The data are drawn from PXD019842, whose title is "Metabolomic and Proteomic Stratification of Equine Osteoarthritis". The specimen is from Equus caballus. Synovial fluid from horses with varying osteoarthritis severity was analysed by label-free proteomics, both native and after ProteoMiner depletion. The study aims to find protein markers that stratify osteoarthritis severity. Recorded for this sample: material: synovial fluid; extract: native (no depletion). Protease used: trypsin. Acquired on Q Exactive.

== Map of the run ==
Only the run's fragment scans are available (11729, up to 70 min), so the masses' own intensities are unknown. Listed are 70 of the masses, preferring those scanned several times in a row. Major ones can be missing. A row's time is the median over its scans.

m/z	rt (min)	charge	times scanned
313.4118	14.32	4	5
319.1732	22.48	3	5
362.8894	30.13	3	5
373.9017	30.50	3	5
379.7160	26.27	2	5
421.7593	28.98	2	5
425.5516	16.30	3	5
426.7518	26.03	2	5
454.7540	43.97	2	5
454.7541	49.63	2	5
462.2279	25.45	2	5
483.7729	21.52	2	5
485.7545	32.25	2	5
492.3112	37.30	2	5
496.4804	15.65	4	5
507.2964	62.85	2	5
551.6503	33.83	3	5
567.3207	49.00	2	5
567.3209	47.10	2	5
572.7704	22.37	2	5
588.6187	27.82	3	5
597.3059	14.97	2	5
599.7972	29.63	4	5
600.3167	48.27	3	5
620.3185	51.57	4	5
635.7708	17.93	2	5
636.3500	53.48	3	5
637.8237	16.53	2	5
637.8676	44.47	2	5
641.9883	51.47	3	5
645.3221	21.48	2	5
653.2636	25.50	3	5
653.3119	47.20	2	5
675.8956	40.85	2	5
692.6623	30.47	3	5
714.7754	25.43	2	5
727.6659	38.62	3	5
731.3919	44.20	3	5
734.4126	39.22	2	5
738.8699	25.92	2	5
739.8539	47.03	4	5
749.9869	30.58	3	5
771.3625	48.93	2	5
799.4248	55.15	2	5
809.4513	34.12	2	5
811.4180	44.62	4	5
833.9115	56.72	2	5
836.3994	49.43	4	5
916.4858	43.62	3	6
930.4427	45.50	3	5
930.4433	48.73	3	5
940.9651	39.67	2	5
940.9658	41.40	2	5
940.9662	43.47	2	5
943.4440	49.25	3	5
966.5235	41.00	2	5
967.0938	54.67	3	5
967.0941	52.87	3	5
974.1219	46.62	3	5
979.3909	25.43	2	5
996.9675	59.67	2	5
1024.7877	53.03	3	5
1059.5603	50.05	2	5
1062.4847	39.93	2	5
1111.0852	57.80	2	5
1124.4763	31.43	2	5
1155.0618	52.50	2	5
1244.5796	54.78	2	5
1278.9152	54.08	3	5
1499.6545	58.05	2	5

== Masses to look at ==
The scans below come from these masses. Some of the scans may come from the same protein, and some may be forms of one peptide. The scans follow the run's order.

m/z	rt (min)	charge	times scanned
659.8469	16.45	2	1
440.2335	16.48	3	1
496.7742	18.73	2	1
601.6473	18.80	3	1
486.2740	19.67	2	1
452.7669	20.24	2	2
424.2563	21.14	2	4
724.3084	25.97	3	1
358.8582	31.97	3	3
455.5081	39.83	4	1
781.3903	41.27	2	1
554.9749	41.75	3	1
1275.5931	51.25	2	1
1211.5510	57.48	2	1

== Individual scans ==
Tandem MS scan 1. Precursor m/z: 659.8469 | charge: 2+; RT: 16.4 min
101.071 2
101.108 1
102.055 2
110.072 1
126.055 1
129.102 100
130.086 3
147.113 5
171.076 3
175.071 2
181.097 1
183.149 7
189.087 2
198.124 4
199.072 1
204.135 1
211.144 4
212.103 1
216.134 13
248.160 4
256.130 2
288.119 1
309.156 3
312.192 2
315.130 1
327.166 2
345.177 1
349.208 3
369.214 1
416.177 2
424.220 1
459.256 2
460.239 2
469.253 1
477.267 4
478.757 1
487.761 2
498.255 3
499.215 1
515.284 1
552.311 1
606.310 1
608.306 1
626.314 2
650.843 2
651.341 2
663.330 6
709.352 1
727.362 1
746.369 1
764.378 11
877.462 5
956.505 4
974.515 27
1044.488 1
Proposed sequence: ESKPLTGEQTTK 0.99
Ion assignments:
| m/z | ion |
|---|---|
| 101.071 | Imm-Q |
| 101.108 | Imm-K |
| 102.055 | a1 |
| 129.102 | y1-H2O |
| 130.086 | y1-NH3 |
| 147.113 | y1 |
| 189.087 | a2 |
| 199.072 | b2-H2O |
| 248.160 | y2 |
| 288.119 | int. TGE |
| 312.192 | int. PLT |
| 315.130 | int. GEQ |
| 327.166 | b3-H2O |
| 345.177 | b3 |
| 349.208 | y3 |
| 369.214 | int. PLTG |
| 416.177 | int. TGEQ |
| 424.220 | b4-H2O |
| 459.256 | y4-H2O |
| 460.239 | y4-NH3 |
| 477.267 | y4 |
| 478.757 | y9-H2O++ |
| 487.761 | y9++ |
| 498.255 | int. PLTGE |
| 606.310 | y5 |
| 626.314 | int. PLTGEQ |
| 650.843 | precursor-H2O++ |
| 651.341 | precursor-H2O++ iso1 |
| 663.330 | y6 |
| 746.369 | y7-H2O |
| 764.378 | y7 |
| 877.462 | y8 |
| 956.505 | y9-H2O |
| 974.515 | y9 |

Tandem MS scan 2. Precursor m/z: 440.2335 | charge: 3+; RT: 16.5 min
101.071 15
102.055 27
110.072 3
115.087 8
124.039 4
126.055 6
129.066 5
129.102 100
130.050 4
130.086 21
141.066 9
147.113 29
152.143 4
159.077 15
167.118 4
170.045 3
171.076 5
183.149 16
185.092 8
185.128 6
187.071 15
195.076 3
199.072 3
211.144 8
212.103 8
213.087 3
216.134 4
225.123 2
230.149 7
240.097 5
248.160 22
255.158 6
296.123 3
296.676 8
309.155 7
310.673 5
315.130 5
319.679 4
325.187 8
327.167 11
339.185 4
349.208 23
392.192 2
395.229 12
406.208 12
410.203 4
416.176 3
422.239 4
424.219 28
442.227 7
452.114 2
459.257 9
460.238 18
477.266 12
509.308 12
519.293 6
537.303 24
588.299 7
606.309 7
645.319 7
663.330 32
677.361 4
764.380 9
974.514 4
Same neutral mass as scan 1, at another charge and at about the same time. The peaks in common include that scan's y1, y2, y3, y4, y5, y6, y7 and y9.
Proposed sequence: ESKPLTGEQTTK 0.99
Ion assignments:
| m/z | ion |
|---|---|
| 101.071 | Imm-Q |
| 102.055 | a1 |
| 129.102 | y1-H2O |
| 130.086 | y1-NH3 |
| 141.066 | int. TG-H2O |
| 147.113 | y1 |
| 159.077 | int. TG |
| 183.149 | int. PL-CO |
| 187.071 | int. GE |
| 199.072 | b2-H2O |
| 211.144 | int. PL |
| 216.134 | int. SK |
| 230.149 | y2-H2O |
| 248.160 | y2 |
| 315.130 | int. GEQ |
| 319.679 | b6-H2O++ |
| 327.167 | b3-H2O |
| 349.208 | y3 |
| 416.176 | int. TGEQ |
| 424.219 | b4-H2O |
| 442.227 | b4 |
| 459.257 | y4-H2O |
| 460.238 | y4-NH3 |
| 477.266 | y4 |
| 537.303 | b5-H2O |
| 588.299 | y5-H2O |
| 606.309 | y5 |
| 645.319 | y6-H2O |
| 663.330 | y6 |
| 764.380 | y7 |
| 974.514 | y9 |

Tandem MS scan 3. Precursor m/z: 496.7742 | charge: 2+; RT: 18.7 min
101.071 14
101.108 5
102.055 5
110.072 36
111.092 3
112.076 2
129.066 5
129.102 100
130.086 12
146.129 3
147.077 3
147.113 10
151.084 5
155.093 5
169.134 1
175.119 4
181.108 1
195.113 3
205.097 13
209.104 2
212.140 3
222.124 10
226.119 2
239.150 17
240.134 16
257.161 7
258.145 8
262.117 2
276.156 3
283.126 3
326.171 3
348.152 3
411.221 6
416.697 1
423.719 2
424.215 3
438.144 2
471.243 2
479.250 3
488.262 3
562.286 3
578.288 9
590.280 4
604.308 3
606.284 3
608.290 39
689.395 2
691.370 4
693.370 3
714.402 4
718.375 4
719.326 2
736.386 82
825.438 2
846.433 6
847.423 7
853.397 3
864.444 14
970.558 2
Proposed sequence: KQPVEIEK with a sodium ion in place of a proton (+21.982 Da) (unlocalised) 0.90
Ion assignments:
| m/z | ion |
|---|---|
| 101.071 | Imm-Q |
| 101.108 | a1 |
| 102.055 | Imm-E |
| 129.102 | y1-H2O |
| 130.086 | y1-NH3 |
| 147.113 | y1 |
| 239.150 | b2-H2O |
| 240.134 | b2-NH3 |
| 257.161 | b2 |
| 258.145 | y2-H2O |
| 276.156 | y2 |
| 348.152 | int. PVE[Cation:Na] |
| 423.719 | b7++ |
| 424.215 | y7-NH3++ |
| 488.262 | precursor-NH3++ |
| 590.280 | int. PVE[Cation:Na]IE |
| 604.308 | b5 |
| 718.375 | y6-H2O |
| 736.386 | y6 |
| 846.433 | b7 |
| 847.423 | y7-NH3 |
| 864.444 | y7 |

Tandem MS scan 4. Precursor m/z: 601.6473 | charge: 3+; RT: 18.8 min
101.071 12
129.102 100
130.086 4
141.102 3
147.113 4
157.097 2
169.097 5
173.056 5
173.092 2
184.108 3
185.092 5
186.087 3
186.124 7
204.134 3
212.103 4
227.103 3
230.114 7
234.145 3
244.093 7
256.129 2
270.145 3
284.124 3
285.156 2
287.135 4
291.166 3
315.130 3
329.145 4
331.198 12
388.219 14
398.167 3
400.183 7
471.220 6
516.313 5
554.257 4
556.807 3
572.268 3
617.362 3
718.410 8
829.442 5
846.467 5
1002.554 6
Proposed sequence: no confident match

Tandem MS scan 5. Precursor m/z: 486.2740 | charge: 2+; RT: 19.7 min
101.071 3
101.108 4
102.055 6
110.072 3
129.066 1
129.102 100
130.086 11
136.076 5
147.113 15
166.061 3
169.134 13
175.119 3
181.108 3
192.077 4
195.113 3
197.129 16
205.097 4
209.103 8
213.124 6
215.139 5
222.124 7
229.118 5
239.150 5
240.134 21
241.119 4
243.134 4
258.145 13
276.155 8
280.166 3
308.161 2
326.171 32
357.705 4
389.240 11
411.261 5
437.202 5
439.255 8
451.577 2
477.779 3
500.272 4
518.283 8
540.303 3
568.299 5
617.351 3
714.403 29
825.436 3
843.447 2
Compared with scan 3, the neutral mass is about 21.00 Da lighter. Shared peaks include scan 3's y1 and y2. Shifted by that mass: that scan's b7 to 825.436, y7 to 843.447.
Proposed sequence: KQ[Deamidated]PVEIEK 0.99
Ion assignments:
| m/z | ion |
|---|---|
| 101.108 | a1 |
| 102.055 | Imm-E |
| 129.102 | y1-H2O |
| 130.086 | y1-NH3 |
| 147.113 | y1 |
| 240.134 | b2-H2O |
| 241.119 | b2-NH3 |
| 258.145 | b2 |
| 276.155 | y2 |
| 326.171 | int. Q[Deamidated]PV |
| 357.705 | y6++ |
| 389.240 | y3 |
| 439.255 | int. PVEI |
| 500.272 | y4-H2O |
| 518.283 | y4 |
| 568.299 | int. PVEIE |
| 617.351 | y5 |
| 714.403 | y6 |
| 825.436 | b7 |
| 843.447 | y7 |

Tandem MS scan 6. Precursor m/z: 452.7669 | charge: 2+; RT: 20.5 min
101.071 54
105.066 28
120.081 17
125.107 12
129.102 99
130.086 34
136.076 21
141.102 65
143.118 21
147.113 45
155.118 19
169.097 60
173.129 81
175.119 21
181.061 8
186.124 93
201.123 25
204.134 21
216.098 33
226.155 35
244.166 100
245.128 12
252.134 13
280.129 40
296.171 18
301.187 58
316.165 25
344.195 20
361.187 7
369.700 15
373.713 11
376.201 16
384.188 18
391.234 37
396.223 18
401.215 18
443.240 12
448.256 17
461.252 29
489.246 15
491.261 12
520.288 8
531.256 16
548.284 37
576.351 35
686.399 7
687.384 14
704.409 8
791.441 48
Proposed sequence: LSQK[Carbamidomethyl]FPK 0.75
Ion assignments:
| m/z | ion |
|---|---|
| 101.071 | Imm-Q |
| 120.081 | Imm-F |
| 129.102 | y1-H2O |
| 130.086 | y1-NH3 |
| 147.113 | y1 |
| 173.129 | a2 |
| 201.123 | b2 |
| 226.155 | y2-H2O |
| 244.166 | y2 |
| 301.187 | a3 |
| 344.195 | y5-NH3++ |
| 391.234 | y3 |
| 396.223 | y6++ |
| 401.215 | int. SQK[Carbamidomethyl] |
| 461.252 | int. QK[Carbamidomethyl]F |
| 548.284 | int. SQK[Carbamidomethyl]F |
| 576.351 | y4 |
| 687.384 | y5-NH3 |
| 704.409 | y5 |
| 791.441 | y6 |

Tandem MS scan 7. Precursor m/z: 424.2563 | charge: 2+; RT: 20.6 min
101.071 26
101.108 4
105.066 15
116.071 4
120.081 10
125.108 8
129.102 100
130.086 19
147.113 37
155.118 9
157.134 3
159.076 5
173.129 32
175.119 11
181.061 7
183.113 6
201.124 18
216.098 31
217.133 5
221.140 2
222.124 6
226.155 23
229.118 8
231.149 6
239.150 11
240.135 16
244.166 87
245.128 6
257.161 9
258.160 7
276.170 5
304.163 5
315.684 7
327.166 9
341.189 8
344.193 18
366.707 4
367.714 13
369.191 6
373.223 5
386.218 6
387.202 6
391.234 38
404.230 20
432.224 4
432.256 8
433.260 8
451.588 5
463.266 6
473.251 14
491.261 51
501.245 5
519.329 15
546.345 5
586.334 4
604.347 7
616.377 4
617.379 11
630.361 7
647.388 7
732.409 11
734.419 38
Proposed sequence: LSQKFPK 0.99
Ion assignments:
| m/z | ion |
|---|---|
| 101.071 | Imm-Q |
| 101.108 | Imm-K |
| 120.081 | Imm-F |
| 129.102 | y1-H2O |
| 130.086 | y1-NH3 |
| 147.113 | y1 |
| 173.129 | a2 |
| 183.113 | b2-H2O |
| 201.124 | b2 |
| 226.155 | y2-H2O |
| 244.166 | y2 |
| 315.684 | y5-NH3++ |
| 344.193 | int. SQK |
| 367.714 | y6++ |
| 373.223 | y3-H2O |
| 391.234 | y3 |
| 404.230 | int. QKF |
| 491.261 | int. SQKF |
| 519.329 | y4 |
| 586.334 | b5-H2O |
| 604.347 | b5 |
| 630.361 | y5-NH3 |
| 647.388 | y5 |
| 734.419 | y6 |

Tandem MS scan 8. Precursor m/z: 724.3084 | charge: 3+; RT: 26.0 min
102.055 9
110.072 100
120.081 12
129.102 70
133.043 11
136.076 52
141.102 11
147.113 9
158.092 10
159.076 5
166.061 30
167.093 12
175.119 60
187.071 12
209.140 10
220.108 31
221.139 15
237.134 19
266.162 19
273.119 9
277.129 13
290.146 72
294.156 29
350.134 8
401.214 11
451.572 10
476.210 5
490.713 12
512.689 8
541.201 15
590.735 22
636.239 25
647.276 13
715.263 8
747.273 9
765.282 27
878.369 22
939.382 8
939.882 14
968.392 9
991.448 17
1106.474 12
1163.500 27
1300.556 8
Proposed sequence: [Carbamidomethyl]-VHKEC[Carbamidomethyl]C[Carbamidomethyl]HGDLLEC[Carbamidomethyl]ADDR 0.45; alternatively VH[Carbamidomethyl]KEC[Carbamidomethyl]C[Carbamidomethyl]HGDLLEC[Carbamidomethyl]ADDR 0.30
Localization is not certain.
Ion assignments (first sequence):
| m/z | ion |
|---|---|
| 102.055 | Imm-E |
| 110.072 | Imm-H |
| 129.102 | a1 |
| 133.043 | Imm-C(cam) |
| 158.092 | y1-NH3 |
| 159.076 | int. AD-CO |
| 175.119 | y1 |
| 187.071 | int. AD |
| 266.162 | a2 |
| 273.119 | y2-NH3 |
| 290.146 | y2 |
| 294.156 | b2 |
| 476.210 | y4 |
| 590.735 | b9++ |
| 636.239 | y5 |
| 647.276 | b10++ |
| 747.273 | y6-H2O |
| 765.282 | y6 |
| 878.369 | y7 |
| 939.382 | y15++ |
| 939.882 | y15++ iso1 |
| 991.448 | y8 |
| 1106.474 | y9 |
| 1163.500 | y10 |
| 1300.556 | y11 |

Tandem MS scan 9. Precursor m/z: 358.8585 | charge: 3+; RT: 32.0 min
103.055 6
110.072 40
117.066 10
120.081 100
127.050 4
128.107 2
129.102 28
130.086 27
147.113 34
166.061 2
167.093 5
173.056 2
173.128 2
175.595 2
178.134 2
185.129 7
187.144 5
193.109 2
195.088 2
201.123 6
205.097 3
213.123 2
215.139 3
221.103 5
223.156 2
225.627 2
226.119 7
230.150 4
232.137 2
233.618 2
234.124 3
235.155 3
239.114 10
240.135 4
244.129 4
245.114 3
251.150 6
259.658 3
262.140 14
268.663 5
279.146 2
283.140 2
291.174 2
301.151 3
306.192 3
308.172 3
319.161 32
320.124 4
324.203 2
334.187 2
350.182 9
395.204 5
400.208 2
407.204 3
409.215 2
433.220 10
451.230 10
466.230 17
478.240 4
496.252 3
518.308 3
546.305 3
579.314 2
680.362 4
Proposed sequence: [Carbamidomethyl]-SLHTLFGDK 0.70
Ion assignments:
| m/z | ion |
|---|---|
| 110.072 | Imm-H |
| 117.066 | a1 |
| 120.081 | Imm-F |
| 129.102 | y1-H2O |
| 130.086 | y1-NH3 |
| 147.113 | y1 |
| 173.056 | int. GD |
| 187.144 | int. TL-CO |
| 205.097 | int. FG |
| 215.139 | int. TL |
| 221.103 | int. HT-H2O |
| 223.156 | int. LH-CO |
| 230.150 | a2 |
| 233.618 | y4++ |
| 239.114 | int. HT |
| 240.135 | b2-H2O |
| 244.129 | y2-H2O |
| 245.114 | y2-NH3 |
| 251.150 | int. LH |
| 262.140 | y2 |
| 301.151 | y3-H2O |
| 319.161 | y3 |
| 320.124 | int. FGD |
| 395.204 | b3 |
| 400.208 | y7-H2O++ |
| 409.215 | y7++ |
| 466.230 | y4 |
| 478.240 | b4-H2O |
| 496.252 | b4 |
| 579.314 | y5 |
| 680.362 | y6 |

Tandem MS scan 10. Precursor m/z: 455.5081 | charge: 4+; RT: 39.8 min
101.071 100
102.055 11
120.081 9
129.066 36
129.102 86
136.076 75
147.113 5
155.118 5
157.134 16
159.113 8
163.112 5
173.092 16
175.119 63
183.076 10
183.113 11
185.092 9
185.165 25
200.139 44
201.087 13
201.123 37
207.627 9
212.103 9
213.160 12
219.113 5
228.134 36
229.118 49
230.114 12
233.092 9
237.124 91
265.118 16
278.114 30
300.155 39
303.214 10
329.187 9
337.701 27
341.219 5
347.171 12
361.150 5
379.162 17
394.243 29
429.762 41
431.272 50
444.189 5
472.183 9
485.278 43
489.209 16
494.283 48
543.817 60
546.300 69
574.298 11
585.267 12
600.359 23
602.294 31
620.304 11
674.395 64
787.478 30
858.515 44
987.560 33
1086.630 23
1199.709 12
Proposed sequence: GATYNIIVEALKDQKR 0.99
Ion assignments:
| m/z | ion |
|---|---|
| 101.071 | a2 |
| 102.055 | Imm-E |
| 129.066 | b2 |
| 136.076 | Imm-Y |
| 173.092 | int. AT |
| 175.119 | y1 |
| 183.076 | int. EA-H2O |
| 185.165 | int. IV-CO |
| 200.139 | int. NI-CO |
| 201.087 | int. EA |
| 201.123 | int. VE-CO |
| 207.627 | y3-NH3++ |
| 212.103 | b3-H2O |
| 213.160 | int. IV |
| 228.134 | int. NI |
| 229.118 | int. VE |
| 230.114 | b3 |
| 237.124 | int. TY-CO |
| 265.118 | int. TY |
| 278.114 | int. YN |
| 300.155 | int. VEA |
| 303.214 | y2 |
| 329.187 | y5-NH3++ |
| 337.701 | y5++ |
| 341.219 | int. NII |
| 361.150 | int. TYN-H2O |
| 379.162 | int. TYN |
| 394.243 | y6++ |
| 429.762 | y7++ |
| 431.272 | y3 |
| 485.278 | y8-H2O++ |
| 489.209 | b5-H2O |
| 494.283 | y8++ |
| 543.817 | y9++ |
| 546.300 | y4 |
| 600.359 | y10++ |
| 602.294 | b6-H2O |
| 620.304 | b6 |
| 674.395 | y5 |
| 787.478 | y6 |
| 858.515 | y7 |
| 987.560 | y8 |
| 1086.630 | y9 |
| 1199.709 | y10 |

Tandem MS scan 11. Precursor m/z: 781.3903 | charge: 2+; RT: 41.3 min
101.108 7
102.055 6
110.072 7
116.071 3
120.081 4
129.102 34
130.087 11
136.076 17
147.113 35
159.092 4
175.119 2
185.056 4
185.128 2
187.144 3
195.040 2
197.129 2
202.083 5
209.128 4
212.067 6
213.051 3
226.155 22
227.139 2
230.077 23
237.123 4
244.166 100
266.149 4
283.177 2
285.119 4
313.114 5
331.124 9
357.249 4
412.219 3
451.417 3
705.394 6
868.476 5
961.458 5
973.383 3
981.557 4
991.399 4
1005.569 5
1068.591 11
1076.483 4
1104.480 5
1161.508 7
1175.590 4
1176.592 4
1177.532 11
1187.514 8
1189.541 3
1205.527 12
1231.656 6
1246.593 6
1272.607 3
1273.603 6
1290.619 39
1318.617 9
Proposed sequence: not identified

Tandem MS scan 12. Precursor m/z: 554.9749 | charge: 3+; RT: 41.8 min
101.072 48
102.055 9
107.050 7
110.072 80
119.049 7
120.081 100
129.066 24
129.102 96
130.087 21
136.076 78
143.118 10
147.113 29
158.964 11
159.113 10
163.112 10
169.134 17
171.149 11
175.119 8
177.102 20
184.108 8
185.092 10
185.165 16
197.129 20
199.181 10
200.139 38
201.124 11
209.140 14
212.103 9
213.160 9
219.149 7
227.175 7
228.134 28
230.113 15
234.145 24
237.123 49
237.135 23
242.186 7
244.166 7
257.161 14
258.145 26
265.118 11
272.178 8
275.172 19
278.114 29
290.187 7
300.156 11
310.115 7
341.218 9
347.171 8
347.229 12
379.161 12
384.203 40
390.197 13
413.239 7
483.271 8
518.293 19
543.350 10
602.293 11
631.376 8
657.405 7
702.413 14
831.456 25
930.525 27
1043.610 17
Compared with scan 10, the neutral mass is about 156.10 Da lighter. Recurring here: scan 10's b2 and b3. Moved by the same mass: that scan's y2 to 147.113 (y1 here), y3 to 275.172 (y2 here), y4 to 390.197 (y3 here), y5 to 518.293 (y4 here), y6 to 631.376 (y5 here).
Proposed sequence: GATYNIIVEALKDQK 0.99
Ion assignments:
| m/z | ion |
|---|---|
| 101.072 | a2 |
| 102.055 | Imm-E |
| 129.066 | b2 |
| 129.102 | y1-H2O |
| 130.087 | y1-NH3 |
| 136.076 | Imm-Y |
| 147.113 | y1 |
| 212.103 | b3-H2O |
| 230.113 | b3 |
| 257.161 | y2-H2O |
| 258.145 | y2-NH3 |
| 275.172 | y2 |
| 300.156 | int. VEA |
| 341.218 | int. NII |
| 379.161 | int. TYN |
| 390.197 | y3 |
| 413.239 | int. IVEA |
| 518.293 | y4 |
| 602.293 | b6-H2O |
| 631.376 | y5 |
| 702.413 | y6 |
| 831.456 | y7 |
| 930.525 | y8 |
| 1043.610 | y9 |

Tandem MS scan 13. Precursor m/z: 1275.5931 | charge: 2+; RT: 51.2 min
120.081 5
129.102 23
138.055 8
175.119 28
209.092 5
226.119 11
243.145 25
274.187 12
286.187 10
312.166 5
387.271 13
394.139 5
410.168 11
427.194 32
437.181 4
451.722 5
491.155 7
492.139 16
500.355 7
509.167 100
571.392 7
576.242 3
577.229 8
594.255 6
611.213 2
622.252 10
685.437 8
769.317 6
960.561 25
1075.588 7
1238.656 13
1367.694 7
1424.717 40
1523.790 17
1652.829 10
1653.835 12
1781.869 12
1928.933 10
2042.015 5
Proposed sequence: KNC[Trioxidation]DLFEEVGEYDFQNALIVR 0.90
Ion assignments:
| m/z | ion |
|---|---|
| 120.081 | Imm-F |
| 175.119 | y1 |
| 226.119 | b2-NH3 |
| 243.145 | b2 |
| 274.187 | y2 |
| 387.271 | y3 |
| 394.139 | b3 |
| 491.155 | b4-H2O |
| 492.139 | b4-NH3 |
| 500.355 | y4 |
| 509.167 | b4 |
| 571.392 | y5 |
| 594.255 | a5 |
| 622.252 | b5 |
| 685.437 | y6 |
| 769.317 | b6 |
| 960.561 | y8 |
| 1075.588 | y9 |
| 1238.656 | y10 |
| 1367.694 | y11 |
| 1424.717 | y12 |
| 1523.790 | y13 |
| 1652.829 | y14 |
| 1653.835 | y14 iso1 |
| 1781.869 | y15 |
| 1928.933 | y16 |
| 2042.015 | y17 |

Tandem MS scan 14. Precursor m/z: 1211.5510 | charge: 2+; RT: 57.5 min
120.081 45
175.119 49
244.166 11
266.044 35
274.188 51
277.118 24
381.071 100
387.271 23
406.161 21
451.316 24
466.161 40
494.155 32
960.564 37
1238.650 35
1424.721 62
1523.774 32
Relative to scan 13, this peptide measures about 128.08 Da lighter. Shared peaks include scan 13's y1, y2, y3, y8, y10, y12 and y13. Moved by the same mass: that scan's b5 to 494.155 (b4 here).
Proposed sequence: NC[Trioxidation]DLFEEVGEYDFQNALIVR 0.90
Ion assignments:
| m/z | ion |
|---|---|
| 120.081 | Imm-F |
| 175.119 | y1 |
| 266.044 | b2 |
| 274.188 | y2 |
| 277.118 | int. FE |
| 381.071 | b3 |
| 387.271 | y3 |
| 406.161 | int. FEE |
| 466.161 | a4 |
| 494.155 | b4 |
| 960.564 | y8 |
| 1238.650 | y10 |
| 1424.721 | y12 |
| 1523.774 | y13 |

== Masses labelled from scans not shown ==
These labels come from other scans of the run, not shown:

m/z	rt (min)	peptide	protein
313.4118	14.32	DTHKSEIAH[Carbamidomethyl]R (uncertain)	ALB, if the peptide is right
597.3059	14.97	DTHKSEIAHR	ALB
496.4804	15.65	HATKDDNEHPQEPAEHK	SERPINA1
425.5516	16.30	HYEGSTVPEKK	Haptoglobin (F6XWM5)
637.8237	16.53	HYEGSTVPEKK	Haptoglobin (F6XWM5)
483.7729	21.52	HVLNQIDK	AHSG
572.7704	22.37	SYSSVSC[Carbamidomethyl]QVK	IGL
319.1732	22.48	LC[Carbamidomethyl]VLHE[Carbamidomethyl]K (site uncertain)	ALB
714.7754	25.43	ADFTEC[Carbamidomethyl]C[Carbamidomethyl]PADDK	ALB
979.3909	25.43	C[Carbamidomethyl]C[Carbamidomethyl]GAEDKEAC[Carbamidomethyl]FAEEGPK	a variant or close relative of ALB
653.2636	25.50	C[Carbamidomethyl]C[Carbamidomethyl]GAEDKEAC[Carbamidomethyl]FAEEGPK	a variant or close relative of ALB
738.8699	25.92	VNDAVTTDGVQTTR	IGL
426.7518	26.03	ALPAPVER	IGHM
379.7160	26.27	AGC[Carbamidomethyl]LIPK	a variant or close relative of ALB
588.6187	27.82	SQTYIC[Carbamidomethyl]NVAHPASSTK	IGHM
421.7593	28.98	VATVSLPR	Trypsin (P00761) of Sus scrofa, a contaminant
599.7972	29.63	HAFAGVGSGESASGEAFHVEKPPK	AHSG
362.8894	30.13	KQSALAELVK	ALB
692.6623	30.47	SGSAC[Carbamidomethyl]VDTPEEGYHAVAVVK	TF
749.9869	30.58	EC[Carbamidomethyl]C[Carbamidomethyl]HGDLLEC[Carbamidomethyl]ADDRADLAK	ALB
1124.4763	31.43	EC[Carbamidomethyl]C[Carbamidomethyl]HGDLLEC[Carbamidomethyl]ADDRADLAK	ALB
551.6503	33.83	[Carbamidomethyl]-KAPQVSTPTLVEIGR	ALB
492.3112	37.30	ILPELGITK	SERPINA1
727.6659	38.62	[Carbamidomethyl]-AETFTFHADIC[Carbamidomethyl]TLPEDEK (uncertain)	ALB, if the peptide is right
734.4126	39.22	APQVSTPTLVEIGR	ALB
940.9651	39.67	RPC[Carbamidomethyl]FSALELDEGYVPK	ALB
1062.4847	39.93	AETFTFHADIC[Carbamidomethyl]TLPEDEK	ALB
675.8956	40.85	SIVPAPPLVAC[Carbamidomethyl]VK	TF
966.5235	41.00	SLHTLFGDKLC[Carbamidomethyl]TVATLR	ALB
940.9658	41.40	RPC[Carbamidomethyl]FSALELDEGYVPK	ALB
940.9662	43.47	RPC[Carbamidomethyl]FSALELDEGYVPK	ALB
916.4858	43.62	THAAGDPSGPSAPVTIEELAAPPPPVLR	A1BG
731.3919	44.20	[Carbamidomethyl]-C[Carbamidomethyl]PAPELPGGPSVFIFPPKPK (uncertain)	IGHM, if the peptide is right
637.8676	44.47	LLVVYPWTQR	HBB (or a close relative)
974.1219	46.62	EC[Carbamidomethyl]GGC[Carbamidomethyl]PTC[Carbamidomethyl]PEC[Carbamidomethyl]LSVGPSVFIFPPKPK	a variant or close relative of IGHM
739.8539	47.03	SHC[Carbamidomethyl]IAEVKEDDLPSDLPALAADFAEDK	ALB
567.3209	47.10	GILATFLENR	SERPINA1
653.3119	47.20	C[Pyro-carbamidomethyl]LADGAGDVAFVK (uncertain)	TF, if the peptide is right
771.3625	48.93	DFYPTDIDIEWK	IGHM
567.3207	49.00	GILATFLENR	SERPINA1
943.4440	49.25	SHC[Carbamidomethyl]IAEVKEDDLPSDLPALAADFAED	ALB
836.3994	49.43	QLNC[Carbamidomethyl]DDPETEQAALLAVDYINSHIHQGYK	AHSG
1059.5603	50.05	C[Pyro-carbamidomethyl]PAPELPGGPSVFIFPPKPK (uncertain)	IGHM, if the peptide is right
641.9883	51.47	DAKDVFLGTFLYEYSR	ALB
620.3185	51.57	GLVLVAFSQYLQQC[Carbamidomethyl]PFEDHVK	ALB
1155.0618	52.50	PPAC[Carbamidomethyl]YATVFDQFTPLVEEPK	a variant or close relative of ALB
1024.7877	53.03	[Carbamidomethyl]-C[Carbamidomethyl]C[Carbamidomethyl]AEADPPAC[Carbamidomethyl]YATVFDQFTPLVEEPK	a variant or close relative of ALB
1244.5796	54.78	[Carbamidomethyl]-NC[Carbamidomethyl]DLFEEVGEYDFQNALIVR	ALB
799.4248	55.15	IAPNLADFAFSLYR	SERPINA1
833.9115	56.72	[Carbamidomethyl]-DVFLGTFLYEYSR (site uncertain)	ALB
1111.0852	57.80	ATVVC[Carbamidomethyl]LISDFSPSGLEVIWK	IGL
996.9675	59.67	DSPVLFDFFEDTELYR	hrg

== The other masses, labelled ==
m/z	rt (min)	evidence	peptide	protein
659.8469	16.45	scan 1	ESKPLTGEQTTK	FN1
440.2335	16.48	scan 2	ESKPLTGEQTTK	FN1
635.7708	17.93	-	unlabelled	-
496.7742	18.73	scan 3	KQPVEIEK, carrying a sodium ion in place of a proton (+21.982 Da) at an undetermined site	Haptoglobin (F6XWM5)
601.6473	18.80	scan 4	unlabelled	-
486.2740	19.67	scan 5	KQ[Deamidated]PVEIEK	Haptoglobin (F6XWM5)
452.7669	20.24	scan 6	LSQK[Carbamidomethyl]FPK (uncertain)	ALB, if the peptide is right
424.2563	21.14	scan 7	LSQKFPK	ALB
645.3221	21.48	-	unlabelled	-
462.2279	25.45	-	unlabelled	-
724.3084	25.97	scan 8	[Carbamidomethyl]-VHKEC[Carbamidomethyl]C[Carbamidomethyl]HGDLLEC[Carbamidomethyl]ADDR (only a guess)	ALB, if the peptide is right
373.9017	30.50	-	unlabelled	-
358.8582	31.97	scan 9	[Carbamidomethyl]-SLHTLFGDK (uncertain)	ALB, if the peptide is right
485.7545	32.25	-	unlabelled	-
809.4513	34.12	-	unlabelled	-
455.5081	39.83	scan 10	GATYNIIVEALKDQKR	FN1
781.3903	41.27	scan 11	unlabelled	-
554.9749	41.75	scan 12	GATYNIIVEALKDQK	FN1
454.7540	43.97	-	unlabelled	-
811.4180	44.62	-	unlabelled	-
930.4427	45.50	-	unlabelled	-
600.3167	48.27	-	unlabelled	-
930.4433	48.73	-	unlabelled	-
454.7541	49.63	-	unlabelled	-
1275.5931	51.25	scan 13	KNC[Trioxidation]DLFEEVGEYDFQNALIVR	ALB
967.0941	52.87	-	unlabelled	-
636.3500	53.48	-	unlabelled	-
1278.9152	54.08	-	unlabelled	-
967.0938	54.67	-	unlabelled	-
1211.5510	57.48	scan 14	NC[Trioxidation]DLFEEVGEYDFQNALIVR	ALB
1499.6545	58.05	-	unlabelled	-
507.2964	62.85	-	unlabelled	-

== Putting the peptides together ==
- Scans 1, 2, 10 and 12: 3 peptides of Fibronectin (FN1, Q28377). These scans cover residues 985-996 and 2256-2271 of its 2477 residues.
- Scans 7, 13 and 14: 3 peptides of Albumin (ALB, P35747). These scans cover residues 242-248 and 413-433 of its 607 residues. Scans 6, 8 and 9 may belong here too.